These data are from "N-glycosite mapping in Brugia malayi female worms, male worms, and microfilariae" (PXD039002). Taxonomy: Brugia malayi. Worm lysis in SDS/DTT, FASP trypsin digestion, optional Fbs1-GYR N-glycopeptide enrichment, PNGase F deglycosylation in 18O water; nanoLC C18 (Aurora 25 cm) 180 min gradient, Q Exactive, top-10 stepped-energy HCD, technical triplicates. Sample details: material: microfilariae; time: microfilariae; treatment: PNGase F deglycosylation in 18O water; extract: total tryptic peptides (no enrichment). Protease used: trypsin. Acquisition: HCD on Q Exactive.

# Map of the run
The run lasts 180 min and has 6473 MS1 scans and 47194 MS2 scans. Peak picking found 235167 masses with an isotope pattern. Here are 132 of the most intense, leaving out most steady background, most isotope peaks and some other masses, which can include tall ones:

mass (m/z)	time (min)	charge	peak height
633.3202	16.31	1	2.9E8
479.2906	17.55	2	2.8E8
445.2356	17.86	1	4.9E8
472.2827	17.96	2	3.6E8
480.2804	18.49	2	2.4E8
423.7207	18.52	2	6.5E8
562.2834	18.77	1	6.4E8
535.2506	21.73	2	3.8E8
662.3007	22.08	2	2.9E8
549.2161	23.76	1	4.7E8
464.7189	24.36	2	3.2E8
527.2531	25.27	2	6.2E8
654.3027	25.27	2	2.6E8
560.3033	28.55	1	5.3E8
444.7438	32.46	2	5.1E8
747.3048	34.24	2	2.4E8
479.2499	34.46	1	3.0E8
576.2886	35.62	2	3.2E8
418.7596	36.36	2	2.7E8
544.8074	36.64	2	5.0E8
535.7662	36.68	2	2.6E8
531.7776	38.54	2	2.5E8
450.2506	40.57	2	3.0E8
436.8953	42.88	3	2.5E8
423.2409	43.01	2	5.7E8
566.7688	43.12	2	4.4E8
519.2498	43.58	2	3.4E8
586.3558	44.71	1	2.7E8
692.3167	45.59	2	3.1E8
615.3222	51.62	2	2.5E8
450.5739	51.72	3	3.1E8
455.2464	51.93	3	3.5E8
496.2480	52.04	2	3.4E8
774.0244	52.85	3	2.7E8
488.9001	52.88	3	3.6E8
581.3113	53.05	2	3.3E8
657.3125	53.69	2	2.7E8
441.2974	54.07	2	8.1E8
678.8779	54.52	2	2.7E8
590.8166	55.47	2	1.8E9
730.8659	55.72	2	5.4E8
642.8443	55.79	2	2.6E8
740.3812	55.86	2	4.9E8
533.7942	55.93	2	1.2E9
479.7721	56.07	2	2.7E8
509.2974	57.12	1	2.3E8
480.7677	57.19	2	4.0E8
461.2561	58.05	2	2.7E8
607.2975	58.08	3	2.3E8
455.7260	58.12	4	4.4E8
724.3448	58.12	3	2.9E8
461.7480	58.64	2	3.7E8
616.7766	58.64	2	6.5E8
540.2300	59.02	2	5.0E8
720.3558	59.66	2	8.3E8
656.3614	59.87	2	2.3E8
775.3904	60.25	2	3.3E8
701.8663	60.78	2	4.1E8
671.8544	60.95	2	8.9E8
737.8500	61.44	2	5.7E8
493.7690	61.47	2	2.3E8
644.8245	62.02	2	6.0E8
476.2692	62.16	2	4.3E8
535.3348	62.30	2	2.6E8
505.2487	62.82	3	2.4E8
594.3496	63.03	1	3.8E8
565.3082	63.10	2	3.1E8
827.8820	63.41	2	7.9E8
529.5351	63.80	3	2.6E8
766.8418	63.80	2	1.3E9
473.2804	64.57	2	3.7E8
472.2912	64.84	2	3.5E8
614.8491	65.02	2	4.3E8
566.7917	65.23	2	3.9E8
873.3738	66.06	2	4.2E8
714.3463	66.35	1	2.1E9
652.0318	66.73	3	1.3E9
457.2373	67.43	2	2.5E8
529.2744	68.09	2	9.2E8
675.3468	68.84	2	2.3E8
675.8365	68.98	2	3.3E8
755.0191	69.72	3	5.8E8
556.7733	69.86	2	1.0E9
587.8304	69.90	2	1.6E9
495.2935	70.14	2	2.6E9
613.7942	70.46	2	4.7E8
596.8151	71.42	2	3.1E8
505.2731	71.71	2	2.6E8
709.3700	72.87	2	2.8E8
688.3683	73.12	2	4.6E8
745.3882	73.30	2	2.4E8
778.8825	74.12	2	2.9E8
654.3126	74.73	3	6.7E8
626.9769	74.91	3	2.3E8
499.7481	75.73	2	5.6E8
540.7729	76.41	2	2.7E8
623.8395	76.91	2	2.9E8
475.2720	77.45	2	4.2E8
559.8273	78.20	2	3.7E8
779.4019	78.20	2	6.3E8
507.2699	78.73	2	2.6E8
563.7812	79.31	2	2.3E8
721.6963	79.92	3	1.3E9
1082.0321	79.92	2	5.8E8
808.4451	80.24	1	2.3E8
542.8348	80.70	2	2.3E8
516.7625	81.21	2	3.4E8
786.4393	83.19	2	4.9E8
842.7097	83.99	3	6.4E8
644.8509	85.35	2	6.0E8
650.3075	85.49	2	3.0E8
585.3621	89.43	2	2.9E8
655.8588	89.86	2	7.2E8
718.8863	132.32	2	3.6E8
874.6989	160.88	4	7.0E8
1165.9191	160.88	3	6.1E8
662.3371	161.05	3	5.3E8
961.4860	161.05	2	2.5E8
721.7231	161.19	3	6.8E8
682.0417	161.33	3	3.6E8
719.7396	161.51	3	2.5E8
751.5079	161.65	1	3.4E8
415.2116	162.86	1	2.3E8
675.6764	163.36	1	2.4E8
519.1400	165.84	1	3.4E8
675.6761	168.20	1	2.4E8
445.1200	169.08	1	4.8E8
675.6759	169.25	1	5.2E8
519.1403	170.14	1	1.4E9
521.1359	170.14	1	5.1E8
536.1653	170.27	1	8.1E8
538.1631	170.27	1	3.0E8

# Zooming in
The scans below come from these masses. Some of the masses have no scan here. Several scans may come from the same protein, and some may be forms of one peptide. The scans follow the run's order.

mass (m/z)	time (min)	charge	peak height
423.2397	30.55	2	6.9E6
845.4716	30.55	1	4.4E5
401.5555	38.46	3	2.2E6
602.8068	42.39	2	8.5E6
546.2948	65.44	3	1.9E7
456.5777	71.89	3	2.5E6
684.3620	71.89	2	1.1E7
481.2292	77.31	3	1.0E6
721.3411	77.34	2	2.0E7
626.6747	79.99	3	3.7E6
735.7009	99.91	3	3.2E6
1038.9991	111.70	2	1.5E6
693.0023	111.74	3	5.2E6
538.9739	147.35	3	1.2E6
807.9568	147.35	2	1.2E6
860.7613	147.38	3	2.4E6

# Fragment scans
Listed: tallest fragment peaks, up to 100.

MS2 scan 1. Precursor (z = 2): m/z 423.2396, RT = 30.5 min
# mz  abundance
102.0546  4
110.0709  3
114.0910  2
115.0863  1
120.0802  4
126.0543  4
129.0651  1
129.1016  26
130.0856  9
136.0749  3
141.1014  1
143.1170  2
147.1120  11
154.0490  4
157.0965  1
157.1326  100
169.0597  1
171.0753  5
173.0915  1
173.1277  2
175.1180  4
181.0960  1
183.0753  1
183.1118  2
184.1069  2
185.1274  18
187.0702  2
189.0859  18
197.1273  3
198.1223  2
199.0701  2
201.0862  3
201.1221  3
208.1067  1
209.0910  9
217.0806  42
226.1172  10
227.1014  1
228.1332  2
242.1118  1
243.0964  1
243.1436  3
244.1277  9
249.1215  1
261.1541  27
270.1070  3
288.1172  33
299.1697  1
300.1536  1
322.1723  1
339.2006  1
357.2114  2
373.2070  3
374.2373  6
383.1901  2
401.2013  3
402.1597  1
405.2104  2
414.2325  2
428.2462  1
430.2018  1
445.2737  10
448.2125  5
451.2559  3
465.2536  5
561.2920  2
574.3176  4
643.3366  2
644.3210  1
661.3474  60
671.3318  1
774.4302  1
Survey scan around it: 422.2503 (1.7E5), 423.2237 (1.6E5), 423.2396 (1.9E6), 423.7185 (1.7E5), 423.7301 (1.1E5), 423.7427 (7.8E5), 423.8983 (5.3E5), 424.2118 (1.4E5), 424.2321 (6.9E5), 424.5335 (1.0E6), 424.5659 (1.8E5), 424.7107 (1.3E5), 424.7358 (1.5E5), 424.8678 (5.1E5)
Sequence: AISEAINK [99%]
Interpreted peaks: 147.11 (y1) | 261.15 (y2) | 374.24 (y3) | 445.27 (y4) | 574.32 (y5) | 661.35 (y6) | 774.43 (y7) | 185.13 (b2) | 401.20 (b4) | 129.10 (y1-H2O) | 130.09 (y1-NH3) | 243.14 (y2-H2O) | 244.13 (y2-NH3) | 357.21 (y3-NH3) | 428.25 (y4-NH3) | 643.34 (y6-H2O) | 644.32 (y6-NH3) | 322.17 (y6-H2O++) | 383.19 (b4-H2O) | 157.13 (a2) | 373.21 (a4) | 414.23 (parent-H2O++) | 173.09 (int. EA-CO) | 173.13 (int. IS-CO) | 183.08 (int. EA-H2O) | 183.11 (int. IS-H2O) | 189.09 (int. SE-CO) | 199.07 (int. SE-H2O) | 201.09 (int. EA) | 201.12 (int. IS) | 217.08 (int. SE) | 228.13 (int. IN) | 270.11 (int. SEA-H2O) | 288.12 (int. SEA) | 299.17 (int. AIN) | 102.05 (E immonium)

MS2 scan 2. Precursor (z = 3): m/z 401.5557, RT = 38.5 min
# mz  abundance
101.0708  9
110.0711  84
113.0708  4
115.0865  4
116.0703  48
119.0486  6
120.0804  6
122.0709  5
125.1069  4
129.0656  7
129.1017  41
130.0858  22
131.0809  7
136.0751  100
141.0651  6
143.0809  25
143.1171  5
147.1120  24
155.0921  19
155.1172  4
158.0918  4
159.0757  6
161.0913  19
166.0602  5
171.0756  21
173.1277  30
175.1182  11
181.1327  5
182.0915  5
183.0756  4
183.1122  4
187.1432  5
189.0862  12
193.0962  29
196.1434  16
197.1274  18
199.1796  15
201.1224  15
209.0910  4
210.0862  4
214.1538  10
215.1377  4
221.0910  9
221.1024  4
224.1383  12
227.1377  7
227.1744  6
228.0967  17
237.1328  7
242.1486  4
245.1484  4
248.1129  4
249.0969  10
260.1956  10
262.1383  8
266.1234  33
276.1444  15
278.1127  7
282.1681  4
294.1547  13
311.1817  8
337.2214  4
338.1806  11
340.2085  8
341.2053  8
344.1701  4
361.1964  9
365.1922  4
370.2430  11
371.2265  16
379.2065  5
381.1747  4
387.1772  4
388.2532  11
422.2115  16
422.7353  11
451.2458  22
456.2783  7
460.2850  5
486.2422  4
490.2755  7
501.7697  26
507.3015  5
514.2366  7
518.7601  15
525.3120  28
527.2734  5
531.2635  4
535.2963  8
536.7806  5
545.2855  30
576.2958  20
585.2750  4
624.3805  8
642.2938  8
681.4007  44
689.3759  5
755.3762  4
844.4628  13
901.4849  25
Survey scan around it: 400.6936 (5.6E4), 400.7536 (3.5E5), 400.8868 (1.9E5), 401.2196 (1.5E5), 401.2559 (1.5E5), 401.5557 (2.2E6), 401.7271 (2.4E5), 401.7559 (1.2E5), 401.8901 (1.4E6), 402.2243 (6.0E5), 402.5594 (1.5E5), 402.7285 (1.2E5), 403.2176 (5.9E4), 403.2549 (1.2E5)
Sequence: ISTGYGVHQLK [99%]
Interpreted peaks: 147.11 (y1) | 260.20 (y2) | 388.25 (y3) | 525.31 (y4) | 624.38 (y5) | 681.40 (y6) | 341.21 (y6++) | 844.46 (y7) | 422.74 (y7++) | 901.48 (y8) | 451.25 (y8++) | 501.77 (y9++) | 545.29 (y10++) | 201.12 (b2) | 129.10 (y1-H2O) | 130.09 (y1-NH3) | 370.24 (y3-H2O) | 371.23 (y3-NH3) | 507.30 (y4-H2O) | 183.11 (b2-H2O) | 173.13 (a2) | 131.08 (int. TG-CO) | 141.07 (int. TG-H2O) | 159.08 (int. TG) | 161.09 (int. ST-CO) | 171.08 (int. ST-H2O) | 189.09 (int. ST) | 193.10 (int. GY-CO) | 214.15 (int. QL-CO) | 221.09 (int. GY) | 237.13 (int. VH) | 242.15 (int. QL) | 266.12 (int. HQ) | 278.11 (int. GYG) | 294.15 (int. GVH) | 365.19 (int. VHQ) | 379.21 (int. HQL) | 422.21 (int. GVHQ) | 101.07 (Q immonium) | 110.07 (H immonium) | 136.08 (Y immonium)

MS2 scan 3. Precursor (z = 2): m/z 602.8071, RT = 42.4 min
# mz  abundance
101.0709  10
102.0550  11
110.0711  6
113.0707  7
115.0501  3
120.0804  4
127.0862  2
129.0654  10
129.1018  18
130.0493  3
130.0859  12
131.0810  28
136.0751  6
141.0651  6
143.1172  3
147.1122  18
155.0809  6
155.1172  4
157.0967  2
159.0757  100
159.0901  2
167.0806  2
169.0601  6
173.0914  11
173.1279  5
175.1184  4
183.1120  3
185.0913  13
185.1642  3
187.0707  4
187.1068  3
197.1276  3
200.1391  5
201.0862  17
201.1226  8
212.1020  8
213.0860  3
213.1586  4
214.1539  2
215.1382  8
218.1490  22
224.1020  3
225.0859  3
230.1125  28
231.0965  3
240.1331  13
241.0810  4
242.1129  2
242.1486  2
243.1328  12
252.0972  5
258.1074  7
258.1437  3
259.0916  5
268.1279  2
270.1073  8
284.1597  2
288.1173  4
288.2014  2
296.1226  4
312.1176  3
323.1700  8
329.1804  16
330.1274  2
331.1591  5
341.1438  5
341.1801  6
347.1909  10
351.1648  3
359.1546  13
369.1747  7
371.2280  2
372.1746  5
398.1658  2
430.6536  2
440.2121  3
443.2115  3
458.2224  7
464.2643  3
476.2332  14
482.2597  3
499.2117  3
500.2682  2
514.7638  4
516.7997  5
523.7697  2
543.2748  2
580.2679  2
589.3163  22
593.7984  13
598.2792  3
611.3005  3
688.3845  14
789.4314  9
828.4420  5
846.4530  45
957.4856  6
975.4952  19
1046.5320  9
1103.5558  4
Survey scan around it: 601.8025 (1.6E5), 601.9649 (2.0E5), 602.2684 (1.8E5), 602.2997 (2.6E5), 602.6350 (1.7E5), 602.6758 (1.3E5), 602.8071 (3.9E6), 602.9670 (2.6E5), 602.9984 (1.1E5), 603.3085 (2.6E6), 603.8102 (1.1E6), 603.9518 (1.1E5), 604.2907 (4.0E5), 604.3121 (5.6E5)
Sequence: TGAEGTVLEEAK [99%]
Interpreted peaks: 147.11 (y1) | 218.15 (y2) | 347.19 (y3) | 476.23 (y4) | 589.32 (y5) | 688.38 (y6) | 789.43 (y7) | 846.45 (y8) | 975.50 (y9) | 1046.53 (y10) | 523.77 (y10++) | 1103.56 (y11) | 159.08 (b2) | 230.11 (b3) | 359.15 (b4) | 129.10 (y1-H2O) | 130.09 (y1-NH3) | 200.14 (y2-H2O) | 201.12 (y2-NH3) | 329.18 (y3-H2O) | 458.22 (y4-H2O) | 828.44 (y8-H2O) | 957.49 (y9-H2O) | 514.76 (y10-H2O++) | 543.27 (y11-H2O++) | 141.07 (b2-H2O) | 212.10 (b3-H2O) | 341.14 (b4-H2O) | 398.17 (b5-H2O) | 499.21 (b6-H2O) | 598.28 (b7-H2O) | 131.08 (a2) | 331.16 (a4) | 593.80 (parent-H2O++) | 101.07 (int. GA-CO) | 129.07 (int. GA) | 169.06 (int. EG-H2O) | 173.09 (int. AE-CO) | 185.16 (int. VL-CO) | 187.07 (int. EG) | 201.09 (int. AE) | 213.16 (int. VL) | 215.14 (int. LE-CO) | 231.10 (int. EE-CO) | 240.13 (int. GTV-H2O) | 241.08 (int. EE-H2O) | 243.13 (int. LE) | 258.11 (int. GAE) | 258.14 (int. GTV) | 259.09 (int. EE) | 270.11 (int. EGT-H2O) | 288.12 (int. EGT) | 312.12 (int. EEA-H2O) | 330.13 (int. EEA) | 371.23 (int. GTVL) | 372.17 (int. LEE) | 443.21 (int. LEEA) | 102.06 (E immonium)

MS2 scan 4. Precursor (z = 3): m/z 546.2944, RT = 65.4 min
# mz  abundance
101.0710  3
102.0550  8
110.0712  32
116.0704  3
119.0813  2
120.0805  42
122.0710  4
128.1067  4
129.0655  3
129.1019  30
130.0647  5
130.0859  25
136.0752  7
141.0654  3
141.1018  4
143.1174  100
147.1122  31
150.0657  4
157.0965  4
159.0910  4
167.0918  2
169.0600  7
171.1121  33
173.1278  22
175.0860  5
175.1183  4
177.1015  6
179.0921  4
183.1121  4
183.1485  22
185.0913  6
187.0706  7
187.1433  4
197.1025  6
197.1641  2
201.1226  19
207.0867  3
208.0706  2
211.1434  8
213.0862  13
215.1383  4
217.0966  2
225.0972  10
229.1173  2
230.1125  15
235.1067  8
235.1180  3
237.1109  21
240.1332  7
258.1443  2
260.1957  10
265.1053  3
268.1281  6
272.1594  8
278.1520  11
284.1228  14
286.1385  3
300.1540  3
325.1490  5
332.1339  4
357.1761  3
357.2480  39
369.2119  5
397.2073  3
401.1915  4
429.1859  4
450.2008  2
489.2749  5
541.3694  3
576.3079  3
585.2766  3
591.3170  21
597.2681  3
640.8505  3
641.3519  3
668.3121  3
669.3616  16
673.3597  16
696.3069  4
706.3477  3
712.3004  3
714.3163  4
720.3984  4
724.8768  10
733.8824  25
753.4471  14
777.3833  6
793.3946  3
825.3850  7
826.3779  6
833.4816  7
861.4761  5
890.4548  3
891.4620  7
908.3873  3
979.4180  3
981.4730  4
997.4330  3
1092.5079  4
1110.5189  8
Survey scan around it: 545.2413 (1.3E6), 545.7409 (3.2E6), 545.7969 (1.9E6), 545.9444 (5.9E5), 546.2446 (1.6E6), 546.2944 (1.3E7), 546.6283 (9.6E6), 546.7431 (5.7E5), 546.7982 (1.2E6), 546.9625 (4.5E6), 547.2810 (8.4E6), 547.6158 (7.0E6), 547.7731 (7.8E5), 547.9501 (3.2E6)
Sequence: AVEGVGFSHPDAIPLK [99%]
Interpreted peaks: 147.11 (y1) | 260.20 (y2) | 357.25 (y3) | 541.37 (y5) | 753.45 (y7) | 489.27 (y9++) | 591.32 (y11++) | 640.85 (y12++) | 669.36 (y13++) | 733.88 (y14++) | 171.11 (b2) | 300.15 (b3) | 357.18 (b4) | 981.47 (b10) | 129.10 (y1-H2O) | 130.09 (y1-NH3) | 724.88 (y14-H2O++) | 143.12 (a2) | 272.16 (a3) | 157.10 (int. GV) | 169.06 (int. EG-H2O) | 183.15 (int. IP-CO) | 185.09 (int. PD-CO) | 187.07 (int. EG) | 197.10 (int. SH-CO) | 201.12 (int. VE-CO) | 207.09 (int. SH-H2O) | 211.14 (int. IP) | 213.09 (int. PD) | 217.10 (int. FS-H2O) | 225.10 (int. SH) | 229.12 (int. VE) | 235.11 (int. FS) | 235.12 (int. HP) | 268.13 (int. VEG-H2O) | 284.12 (int. PDA) | 286.14 (int. VEG) | 397.21 (int. PDAI) | 429.19 (int. GFSH) | 102.06 (E immonium) | 110.07 (H immonium) | 120.08 (F immonium) | 641.35 (y12++ isotope)

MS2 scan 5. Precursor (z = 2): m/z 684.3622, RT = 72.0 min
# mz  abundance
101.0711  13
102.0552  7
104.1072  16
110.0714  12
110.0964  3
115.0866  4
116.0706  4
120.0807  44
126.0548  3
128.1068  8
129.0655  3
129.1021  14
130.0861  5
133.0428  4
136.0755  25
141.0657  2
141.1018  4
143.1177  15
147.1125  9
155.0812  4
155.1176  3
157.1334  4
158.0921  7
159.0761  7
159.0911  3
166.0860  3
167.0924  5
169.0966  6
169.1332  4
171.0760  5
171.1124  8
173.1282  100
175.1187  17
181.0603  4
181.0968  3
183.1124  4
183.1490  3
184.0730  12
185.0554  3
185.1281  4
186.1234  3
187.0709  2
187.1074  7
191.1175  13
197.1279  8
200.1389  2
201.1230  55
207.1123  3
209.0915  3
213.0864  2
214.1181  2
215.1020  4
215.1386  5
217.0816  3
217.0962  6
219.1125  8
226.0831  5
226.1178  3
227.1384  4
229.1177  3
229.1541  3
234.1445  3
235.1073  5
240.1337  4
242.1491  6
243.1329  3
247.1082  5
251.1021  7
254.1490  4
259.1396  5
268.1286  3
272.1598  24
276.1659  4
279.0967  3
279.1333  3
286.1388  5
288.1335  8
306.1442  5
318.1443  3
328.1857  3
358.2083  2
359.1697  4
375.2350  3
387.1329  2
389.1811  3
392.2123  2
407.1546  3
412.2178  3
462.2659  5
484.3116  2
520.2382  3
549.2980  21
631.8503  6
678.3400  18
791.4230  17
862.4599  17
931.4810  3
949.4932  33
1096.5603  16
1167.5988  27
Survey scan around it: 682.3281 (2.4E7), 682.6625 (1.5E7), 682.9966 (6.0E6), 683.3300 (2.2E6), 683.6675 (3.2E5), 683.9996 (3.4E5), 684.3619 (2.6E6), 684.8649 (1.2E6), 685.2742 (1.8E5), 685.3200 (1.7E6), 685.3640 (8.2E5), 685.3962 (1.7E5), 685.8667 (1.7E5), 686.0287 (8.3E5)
Sequence: TVAFSALESSVTR [99%]
Interpreted peaks: 175.12 (y1) | 276.17 (y2) | 375.24 (y3) | 462.27 (y4) | 549.30 (y5) | 678.34 (y6) | 791.42 (y7) | 862.46 (y8) | 949.49 (y9) | 1096.56 (y10) | 1167.60 (y11) | 201.12 (b2) | 272.16 (b3) | 158.09 (y1-NH3) | 259.14 (y2-NH3) | 358.21 (y3-NH3) | 931.48 (y9-H2O) | 183.11 (b2-H2O) | 254.15 (b3-H2O) | 173.13 (a2) | 141.07 (int. SA-H2O) | 143.12 (int. VA-CO) | 157.13 (int. AL-CO) | 159.08 (int. SA) | 169.10 (int. SV-H2O) | 171.11 (int. VA) | 185.13 (int. AL) | 187.11 (int. SV) | 191.12 (int. AF-CO) | 207.11 (int. FS-CO) | 215.14 (int. LE-CO) | 217.08 (int. ES) | 217.10 (int. FS-H2O) | 219.11 (int. AF) | 235.11 (int. FS) | 243.13 (int. LE) | 288.13 (int. AFS-H2O) | 306.14 (int. AFS) | 102.06 (E immonium) | 120.08 (F immonium)

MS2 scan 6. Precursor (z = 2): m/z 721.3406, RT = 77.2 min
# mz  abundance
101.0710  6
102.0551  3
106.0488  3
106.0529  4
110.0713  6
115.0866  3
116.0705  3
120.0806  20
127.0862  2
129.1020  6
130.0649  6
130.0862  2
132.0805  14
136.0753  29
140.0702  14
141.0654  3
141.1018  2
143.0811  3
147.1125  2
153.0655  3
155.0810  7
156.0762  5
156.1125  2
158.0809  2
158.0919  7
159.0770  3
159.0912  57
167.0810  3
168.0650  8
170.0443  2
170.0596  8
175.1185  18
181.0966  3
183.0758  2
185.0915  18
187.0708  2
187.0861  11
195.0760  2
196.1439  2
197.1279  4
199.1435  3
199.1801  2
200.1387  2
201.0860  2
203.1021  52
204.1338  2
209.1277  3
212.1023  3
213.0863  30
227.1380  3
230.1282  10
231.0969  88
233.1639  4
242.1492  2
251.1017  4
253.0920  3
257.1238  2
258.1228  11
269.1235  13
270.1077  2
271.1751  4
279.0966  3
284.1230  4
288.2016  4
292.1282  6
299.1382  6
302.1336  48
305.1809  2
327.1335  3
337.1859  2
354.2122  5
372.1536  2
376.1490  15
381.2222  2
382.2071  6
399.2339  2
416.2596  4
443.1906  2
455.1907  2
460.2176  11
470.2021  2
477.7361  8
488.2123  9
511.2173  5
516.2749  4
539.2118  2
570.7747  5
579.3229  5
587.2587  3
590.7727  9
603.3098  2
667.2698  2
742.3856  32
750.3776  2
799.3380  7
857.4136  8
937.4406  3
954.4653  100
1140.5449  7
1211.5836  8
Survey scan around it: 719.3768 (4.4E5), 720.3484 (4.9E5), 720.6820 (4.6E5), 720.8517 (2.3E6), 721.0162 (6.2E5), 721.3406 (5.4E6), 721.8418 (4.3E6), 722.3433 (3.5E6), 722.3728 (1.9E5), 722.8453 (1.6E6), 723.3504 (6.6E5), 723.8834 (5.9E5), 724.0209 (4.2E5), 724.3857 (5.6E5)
Sequence: TEAWPDYYQLR [99%]
Interpreted peaks: 175.12 (y1) | 288.20 (y2) | 416.26 (y3) | 579.32 (y4) | 742.39 (y5) | 857.41 (y6) | 954.47 (y7) | 477.74 (y7++) | 1140.54 (y8) | 570.77 (y8++) | 1211.58 (y9) | 231.10 (b2) | 302.13 (b3) | 488.21 (b4) | 158.09 (y1-NH3) | 271.18 (y2-NH3) | 399.23 (y3-NH3) | 937.44 (y7-NH3) | 213.09 (b2-H2O) | 284.12 (b3-H2O) | 470.20 (b4-H2O) | 203.10 (a2) | 460.22 (a4) | 183.08 (int. EA-H2O) | 201.09 (int. EA) | 230.13 (int. AW-CO) | 242.15 (int. QL) | 251.10 (int. DY-CO) | 258.12 (int. AW) | 279.10 (int. DY) | 292.13 (int. YQ) | 299.14 (int. YY-CO) | 327.13 (int. YY) | 376.15 (int. PDY) | 455.19 (int. YYQ) | 539.21 (int. PDYY) | 667.27 (int. PDYYQ) | 101.07 (Q immonium) | 102.06 (E immonium) | 136.08 (Y immonium) | 159.09 (W immonium)

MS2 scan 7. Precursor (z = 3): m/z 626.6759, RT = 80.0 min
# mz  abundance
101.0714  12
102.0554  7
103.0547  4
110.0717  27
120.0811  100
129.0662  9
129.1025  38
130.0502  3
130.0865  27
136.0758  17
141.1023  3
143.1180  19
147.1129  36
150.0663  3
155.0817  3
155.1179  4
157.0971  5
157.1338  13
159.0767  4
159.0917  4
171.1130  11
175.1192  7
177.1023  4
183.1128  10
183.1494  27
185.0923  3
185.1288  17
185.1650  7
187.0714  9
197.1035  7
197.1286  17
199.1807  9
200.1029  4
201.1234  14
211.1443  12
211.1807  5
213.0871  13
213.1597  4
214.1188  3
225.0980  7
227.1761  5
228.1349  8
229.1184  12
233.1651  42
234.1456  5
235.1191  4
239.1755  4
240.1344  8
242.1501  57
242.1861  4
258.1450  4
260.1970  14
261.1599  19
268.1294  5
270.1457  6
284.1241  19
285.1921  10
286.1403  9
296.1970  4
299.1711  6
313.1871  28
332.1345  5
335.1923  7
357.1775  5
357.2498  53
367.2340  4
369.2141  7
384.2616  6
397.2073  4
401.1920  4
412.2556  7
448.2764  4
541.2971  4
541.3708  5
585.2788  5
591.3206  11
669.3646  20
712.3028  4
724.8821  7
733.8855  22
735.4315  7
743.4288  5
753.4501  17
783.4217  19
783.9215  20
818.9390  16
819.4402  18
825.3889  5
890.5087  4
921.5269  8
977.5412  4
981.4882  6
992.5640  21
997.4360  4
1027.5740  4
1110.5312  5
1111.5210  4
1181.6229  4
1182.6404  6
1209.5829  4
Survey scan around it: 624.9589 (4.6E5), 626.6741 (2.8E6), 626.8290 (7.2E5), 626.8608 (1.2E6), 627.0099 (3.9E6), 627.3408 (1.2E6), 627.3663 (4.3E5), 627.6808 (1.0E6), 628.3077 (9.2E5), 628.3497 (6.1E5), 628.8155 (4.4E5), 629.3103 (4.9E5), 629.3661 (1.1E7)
Relative to scan 4, the neutral mass is about 241.14 Da heavier. The peaks in common include scan 4's y1, y2, y3, y5, y7, y11++, y13++ and y14++. Shifted by that mass: that scan's b2 to 412.26 (b5 here), b3 to 541.30 (b6 here).
Sequence: GALAVEGVGFSHPDAIPLK [99%]
Interpreted peaks: 147.11 (y1) | 260.20 (y2) | 357.25 (y3) | 541.37 (y5) | 753.45 (y7) | 890.51 (y8) | 977.54 (y9) | 1181.62 (y11) | 591.32 (y11++) | 669.36 (y13++) | 733.89 (y14++) | 783.42 (y15++) | 818.94 (y16++) | 129.07 (b2) | 242.15 (b3) | 313.19 (b4) | 412.26 (b5) | 541.30 (b6) | 129.10 (y1-H2O) | 130.09 (y1-NH3) | 242.19 (y2-H2O) | 724.88 (y14-H2O++) | 101.07 (a2) | 285.19 (a4) | 384.26 (a5) | 143.12 (int. AV-CO) | 157.10 (int. GV) | 157.13 (int. AL-CO) | 159.08 (int. EG-CO) | 171.11 (int. AV) | 183.15 (int. IP-CO) | 185.09 (int. PD-CO) | 185.13 (int. AL) | 187.07 (int. EG) | 197.10 (int. SH-CO) | 201.12 (int. VE-CO) | 211.14 (int. IP) | 213.09 (int. PD) | 214.12 (int. GVG) | 225.10 (int. SH) | 229.12 (int. VE) | 235.12 (int. HP) | 268.13 (int. VEG-H2O) | 284.12 (int. PDA) | 286.14 (int. VEG) | 357.18 (int. AVEG) | 397.21 (int. PDAI) | 102.06 (E immonium) | 110.07 (H immonium) | 120.08 (F immonium) | 783.92 (y15++ isotope) | 819.44 (y16++ isotope)

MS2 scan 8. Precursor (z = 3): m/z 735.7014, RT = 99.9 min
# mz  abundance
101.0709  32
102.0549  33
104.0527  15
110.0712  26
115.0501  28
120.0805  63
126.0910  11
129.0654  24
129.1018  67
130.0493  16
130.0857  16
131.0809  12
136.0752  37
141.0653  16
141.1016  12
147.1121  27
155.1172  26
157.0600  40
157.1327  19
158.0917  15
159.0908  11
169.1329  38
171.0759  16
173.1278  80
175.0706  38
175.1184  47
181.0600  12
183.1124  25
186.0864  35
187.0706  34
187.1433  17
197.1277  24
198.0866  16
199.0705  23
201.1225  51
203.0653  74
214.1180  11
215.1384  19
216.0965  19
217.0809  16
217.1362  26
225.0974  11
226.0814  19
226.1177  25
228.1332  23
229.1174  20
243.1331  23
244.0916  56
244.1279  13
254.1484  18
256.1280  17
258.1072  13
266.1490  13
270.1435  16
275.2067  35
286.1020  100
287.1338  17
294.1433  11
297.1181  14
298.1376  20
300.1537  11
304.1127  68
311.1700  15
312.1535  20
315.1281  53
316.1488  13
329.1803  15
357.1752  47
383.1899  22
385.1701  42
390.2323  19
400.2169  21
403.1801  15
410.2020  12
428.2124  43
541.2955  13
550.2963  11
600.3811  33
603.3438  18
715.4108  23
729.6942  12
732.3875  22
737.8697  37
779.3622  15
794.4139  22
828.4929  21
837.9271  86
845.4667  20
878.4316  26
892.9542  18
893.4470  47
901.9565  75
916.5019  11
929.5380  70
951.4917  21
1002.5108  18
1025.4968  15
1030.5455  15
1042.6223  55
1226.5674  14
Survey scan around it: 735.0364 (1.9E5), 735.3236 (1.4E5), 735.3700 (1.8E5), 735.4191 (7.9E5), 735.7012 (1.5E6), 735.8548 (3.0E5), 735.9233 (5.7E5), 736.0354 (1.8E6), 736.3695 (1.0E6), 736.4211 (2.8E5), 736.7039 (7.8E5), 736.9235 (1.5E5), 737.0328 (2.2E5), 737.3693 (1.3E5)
Sequence: SDTVQSLSDLENAIENVDKK [99%]
Interpreted peaks: 147.11 (y1) | 275.21 (y2) | 390.23 (y3) | 603.34 (y5) | 732.39 (y6) | 845.47 (y7) | 916.50 (y8) | 1030.55 (y9) | 737.87 (y13++) | 794.41 (y14++) | 837.93 (y15++) | 901.96 (y16++) | 951.49 (y17++) | 203.07 (b2) | 304.11 (b3) | 403.18 (b4) | 129.10 (y1-H2O) | 130.09 (y1-NH3) | 892.95 (y16-H2O++) | 893.45 (y16-NH3++) | 286.10 (b3-H2O) | 385.17 (b4-H2O) | 175.07 (a2) | 729.69 (parent-H2O+++) | 297.12 (int. ENA-H2O) | 298.14 (int. DTV-H2O) | 311.17 (int. TVQ-H2O) | 315.13 (int. ENA) | 316.15 (int. DTV) | 329.18 (int. TVQ) | 357.18 (int. LEN) | 428.21 (int. LENA) | 101.07 (Q immonium) | 102.05 (E immonium)

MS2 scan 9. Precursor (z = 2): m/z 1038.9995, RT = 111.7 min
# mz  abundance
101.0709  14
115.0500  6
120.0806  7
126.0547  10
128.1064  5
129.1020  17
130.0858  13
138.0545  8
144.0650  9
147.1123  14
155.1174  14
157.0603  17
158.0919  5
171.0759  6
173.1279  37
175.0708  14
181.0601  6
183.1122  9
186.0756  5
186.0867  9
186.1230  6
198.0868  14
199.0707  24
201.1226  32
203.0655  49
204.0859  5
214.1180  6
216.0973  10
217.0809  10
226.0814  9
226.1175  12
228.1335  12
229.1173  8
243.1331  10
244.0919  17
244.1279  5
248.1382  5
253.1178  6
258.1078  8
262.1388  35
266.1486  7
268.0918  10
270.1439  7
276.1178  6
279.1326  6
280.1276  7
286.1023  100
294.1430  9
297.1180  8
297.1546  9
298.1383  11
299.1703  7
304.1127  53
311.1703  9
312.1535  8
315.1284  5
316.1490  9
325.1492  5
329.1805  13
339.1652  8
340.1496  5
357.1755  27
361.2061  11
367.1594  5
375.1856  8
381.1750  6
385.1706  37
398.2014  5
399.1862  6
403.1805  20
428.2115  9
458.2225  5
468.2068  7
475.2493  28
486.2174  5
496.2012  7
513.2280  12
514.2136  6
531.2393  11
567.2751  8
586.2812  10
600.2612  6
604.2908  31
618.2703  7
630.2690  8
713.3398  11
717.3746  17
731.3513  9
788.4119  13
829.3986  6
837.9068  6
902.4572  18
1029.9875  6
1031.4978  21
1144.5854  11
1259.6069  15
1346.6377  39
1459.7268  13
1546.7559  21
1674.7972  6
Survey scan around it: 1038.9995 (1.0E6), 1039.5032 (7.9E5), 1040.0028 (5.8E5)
Compared with scan 8, this peptide measures about 128.10 Da lighter. Recurring here: scan 8's b2, b3, b4 and y1. Shifted by that mass: that scan's y3 to 262.14 (y2 here), y5 to 475.25 (y4 here), y6 to 604.29 (y5 here), y7 to 717.37 (y6 here), y8 to 788.41 (y7 here).
Sequence: SDTVQSLSDLENAIENVDK [99%]
Interpreted peaks: 147.11 (y1) | 262.14 (y2) | 361.21 (y3) | 475.25 (y4) | 604.29 (y5) | 717.37 (y6) | 788.41 (y7) | 902.46 (y8) | 1031.50 (y9) | 1144.59 (y10) | 1259.61 (y11) | 1346.64 (y12) | 1459.73 (y13) | 1546.76 (y14) | 1674.80 (y15) | 837.91 (y15++) | 203.07 (b2) | 304.11 (b3) | 403.18 (b4) | 531.24 (b5) | 618.27 (b6) | 731.35 (b7) | 129.10 (y1-H2O) | 130.09 (y1-NH3) | 244.13 (y2-H2O) | 458.22 (y4-NH3) | 586.28 (y5-H2O) | 829.40 (y15-NH3++) | 286.10 (b3-H2O) | 385.17 (b4-H2O) | 513.23 (b5-H2O) | 514.21 (b5-NH3) | 600.26 (b6-H2O) | 713.34 (b7-H2O) | 175.07 (a2) | 276.12 (a3) | 375.19 (a4) | 1029.99 (parent-H2O++) | 158.09 (int. NA-CO) | 173.13 (int. TV-CO) | 183.11 (int. TV-H2O) | 186.09 (int. NA) | 186.12 (int. NV-CO) | 198.09 (int. QS-H2O) | 199.07 (int. DT-H2O) | 201.12 (int. TV) | 214.12 (int. NV) | 216.10 (int. QS) | 217.08 (int. DT) | 226.08 (int. EN-H2O) | 228.13 (int. VQ) | 229.12 (int. DL) | 243.13 (int. LE) | 244.09 (int. EN) | 297.12 (int. ENA-H2O) | 298.14 (int. DTV-H2O) | 299.17 (int. NAI) | 311.17 (int. TVQ-H2O) | 315.13 (int. ENA) | 316.15 (int. DTV) | 329.18 (int. TVQ) | 339.17 (int. LEN-H2O) | 357.18 (int. LEN) | 428.21 (int. LENA) | 101.07 (Q immonium)

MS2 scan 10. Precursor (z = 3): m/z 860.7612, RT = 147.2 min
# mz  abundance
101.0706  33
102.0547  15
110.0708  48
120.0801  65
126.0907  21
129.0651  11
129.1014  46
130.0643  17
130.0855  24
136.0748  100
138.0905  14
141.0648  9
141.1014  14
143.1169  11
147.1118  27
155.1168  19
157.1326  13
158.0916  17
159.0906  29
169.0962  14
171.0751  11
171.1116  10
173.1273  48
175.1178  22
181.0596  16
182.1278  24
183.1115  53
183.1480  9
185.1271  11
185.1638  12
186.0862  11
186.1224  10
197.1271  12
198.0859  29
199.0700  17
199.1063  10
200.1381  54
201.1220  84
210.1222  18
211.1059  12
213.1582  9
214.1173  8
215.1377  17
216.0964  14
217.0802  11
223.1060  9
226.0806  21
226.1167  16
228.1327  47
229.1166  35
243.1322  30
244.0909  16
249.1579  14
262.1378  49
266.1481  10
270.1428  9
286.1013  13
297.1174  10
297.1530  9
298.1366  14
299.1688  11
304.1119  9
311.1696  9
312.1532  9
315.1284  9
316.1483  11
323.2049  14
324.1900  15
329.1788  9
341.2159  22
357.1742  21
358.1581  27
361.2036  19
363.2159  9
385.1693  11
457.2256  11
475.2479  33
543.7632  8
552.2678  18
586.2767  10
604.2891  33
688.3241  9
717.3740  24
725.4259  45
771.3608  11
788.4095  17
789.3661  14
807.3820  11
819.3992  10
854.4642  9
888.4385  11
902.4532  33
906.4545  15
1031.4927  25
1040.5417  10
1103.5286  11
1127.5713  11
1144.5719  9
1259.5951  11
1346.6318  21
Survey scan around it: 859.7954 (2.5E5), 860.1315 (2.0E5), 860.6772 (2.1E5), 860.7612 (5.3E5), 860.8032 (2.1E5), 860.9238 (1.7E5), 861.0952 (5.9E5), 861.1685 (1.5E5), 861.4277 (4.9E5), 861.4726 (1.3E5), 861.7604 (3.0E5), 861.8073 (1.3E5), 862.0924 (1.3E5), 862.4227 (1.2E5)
Relative to scan 9, the neutral mass is about 503.28 Da heavier. Recurring here: that scan's y5, y6, y7, y8, y9, y10, y11 and y12. Moved by the same mass: that scan's b3 to 807.38 (b7 here), b4 to 906.45 (b8 here).
Sequence: QVLYSDTVQSLSDLENAIENVDK [99%]
Interpreted peaks: 147.11 (y1) | 262.14 (y2) | 361.20 (y3) | 475.25 (y4) | 604.29 (y5) | 717.37 (y6) | 788.41 (y7) | 902.45 (y8) | 1031.49 (y9) | 1144.57 (y10) | 1259.60 (y11) | 1346.63 (y12) | 228.13 (b2) | 341.22 (b3) | 807.38 (b7) | 906.45 (b8) | 129.10 (y1-H2O) | 130.09 (y1-NH3) | 586.28 (y5-H2O) | 210.12 (b2-H2O) | 211.11 (b2-NH3) | 323.20 (b3-H2O) | 324.19 (b3-NH3) | 688.32 (b6-H2O) | 789.37 (b7-H2O) | 888.44 (b8-H2O) | 1103.53 (b10-H2O) | 101.07 (a1) | 200.14 (a2) | 286.10 (int. SDT-H2O) | 297.12 (int. ENA-H2O) | 298.14 (int. DTV-H2O) | 299.17 (int. NAI) | 304.11 (int. SDT) | 311.17 (int. TVQ-H2O) | 315.13 (int. ENA) | 316.15 (int. DTV) | 329.18 (int. TVQ) | 357.17 (int. LEN) | 358.16 (int. DLE) | 102.05 (E immonium) | 136.07 (Y immonium)

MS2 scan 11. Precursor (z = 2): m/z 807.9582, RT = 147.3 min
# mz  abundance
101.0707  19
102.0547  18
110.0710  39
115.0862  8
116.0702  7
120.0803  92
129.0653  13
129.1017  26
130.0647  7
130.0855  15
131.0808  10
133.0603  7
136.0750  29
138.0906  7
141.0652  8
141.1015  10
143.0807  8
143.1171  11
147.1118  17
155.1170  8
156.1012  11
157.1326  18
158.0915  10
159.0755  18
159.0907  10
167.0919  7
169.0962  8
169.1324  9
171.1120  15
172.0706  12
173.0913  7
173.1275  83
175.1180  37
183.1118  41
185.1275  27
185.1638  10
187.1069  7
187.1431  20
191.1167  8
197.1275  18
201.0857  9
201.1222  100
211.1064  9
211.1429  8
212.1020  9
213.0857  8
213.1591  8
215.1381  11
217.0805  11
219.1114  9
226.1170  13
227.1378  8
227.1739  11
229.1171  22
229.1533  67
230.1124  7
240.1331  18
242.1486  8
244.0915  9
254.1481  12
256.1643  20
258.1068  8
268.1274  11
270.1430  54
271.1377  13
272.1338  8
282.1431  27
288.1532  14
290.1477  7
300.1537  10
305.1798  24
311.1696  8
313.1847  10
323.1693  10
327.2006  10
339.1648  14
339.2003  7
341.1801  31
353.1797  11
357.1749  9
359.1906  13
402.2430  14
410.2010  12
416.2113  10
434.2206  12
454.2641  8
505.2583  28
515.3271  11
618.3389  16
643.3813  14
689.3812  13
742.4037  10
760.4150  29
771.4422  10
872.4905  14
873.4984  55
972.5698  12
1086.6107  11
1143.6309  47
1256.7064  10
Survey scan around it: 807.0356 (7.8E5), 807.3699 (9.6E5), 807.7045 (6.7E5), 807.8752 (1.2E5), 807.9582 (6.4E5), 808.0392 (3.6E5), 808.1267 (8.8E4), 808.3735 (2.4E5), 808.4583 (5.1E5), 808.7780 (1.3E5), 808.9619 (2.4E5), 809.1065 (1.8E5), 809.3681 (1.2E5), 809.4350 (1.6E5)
Sequence: SLSALGNVIAALAEGTK [99%]
Interpreted peaks: 147.11 (y1) | 305.18 (y3) | 434.22 (y4) | 505.26 (y5) | 618.34 (y6) | 689.38 (y7) | 760.42 (y8) | 873.50 (y9) | 972.57 (y10) | 1086.61 (y11) | 1143.63 (y12) | 1256.71 (y13) | 201.12 (b2) | 288.15 (b3) | 359.19 (b4) | 742.40 (b8) | 129.10 (y1-H2O) | 130.09 (y1-NH3) | 416.21 (y4-H2O) | 183.11 (b2-H2O) | 270.14 (b3-H2O) | 341.18 (b4-H2O) | 454.26 (b5-H2O) | 173.13 (a2) | 242.15 (int. ALG) | 256.16 (int. IAA) | 258.11 (int. AEG) | 271.14 (int. GNV) | 327.20 (int. NVI) | 102.05 (E immonium)

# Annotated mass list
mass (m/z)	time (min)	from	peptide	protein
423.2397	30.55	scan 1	AISEAINK	bma-ucr-1
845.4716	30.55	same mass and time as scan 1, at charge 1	AISEAINK	bma-ucr-1
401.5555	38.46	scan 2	ISTGYGVHQLK	bma-ucr-1
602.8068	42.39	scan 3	TGAEGTVLEEAK	Bma-unc-116
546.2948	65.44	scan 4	AVEGVGFSHPDAIPLK	bma-ucr-1
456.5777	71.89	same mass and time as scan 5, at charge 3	TVAFSALESSVTR	bma-ucr-1
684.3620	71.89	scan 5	TVAFSALESSVTR	bma-ucr-1
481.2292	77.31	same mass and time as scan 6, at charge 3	TEAWPDYYQLR	bma-ucr-1
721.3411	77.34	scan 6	TEAWPDYYQLR	bma-ucr-1
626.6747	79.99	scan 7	GALAVEGVGFSHPDAIPLK	bma-ucr-1
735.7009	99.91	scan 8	SDTVQSLSDLENAIENVDKK	bma-ucr-1
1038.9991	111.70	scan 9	SDTVQSLSDLENAIENVDK	bma-ucr-1
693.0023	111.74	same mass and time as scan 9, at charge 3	SDTVQSLSDLENAIENVDK	bma-ucr-1
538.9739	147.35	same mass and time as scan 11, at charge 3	SLSALGNVIAALAEGTK	Bma-unc-116
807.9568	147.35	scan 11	SLSALGNVIAALAEGTK	Bma-unc-116
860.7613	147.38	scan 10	QVLYSDTVQSLSDLENAIENVDK	bma-ucr-1

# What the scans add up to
- Scans 1, 2, 4, 5, 6, 7, 8, 9 and 10: 9 peptides of BMA-UCR-1 (bma-ucr-1, A0A0K0JET7). These scans cover residues 280-298, 325-335, 393-405, 412-443 and 458-468 of its 476 residues.
- Scans 3 and 11: 2 peptides of Kinesin-like protein (Bma-unc-116, A0A0H5S9P3). These scans cover residues 247-258 and 263-279 of its 971 residues.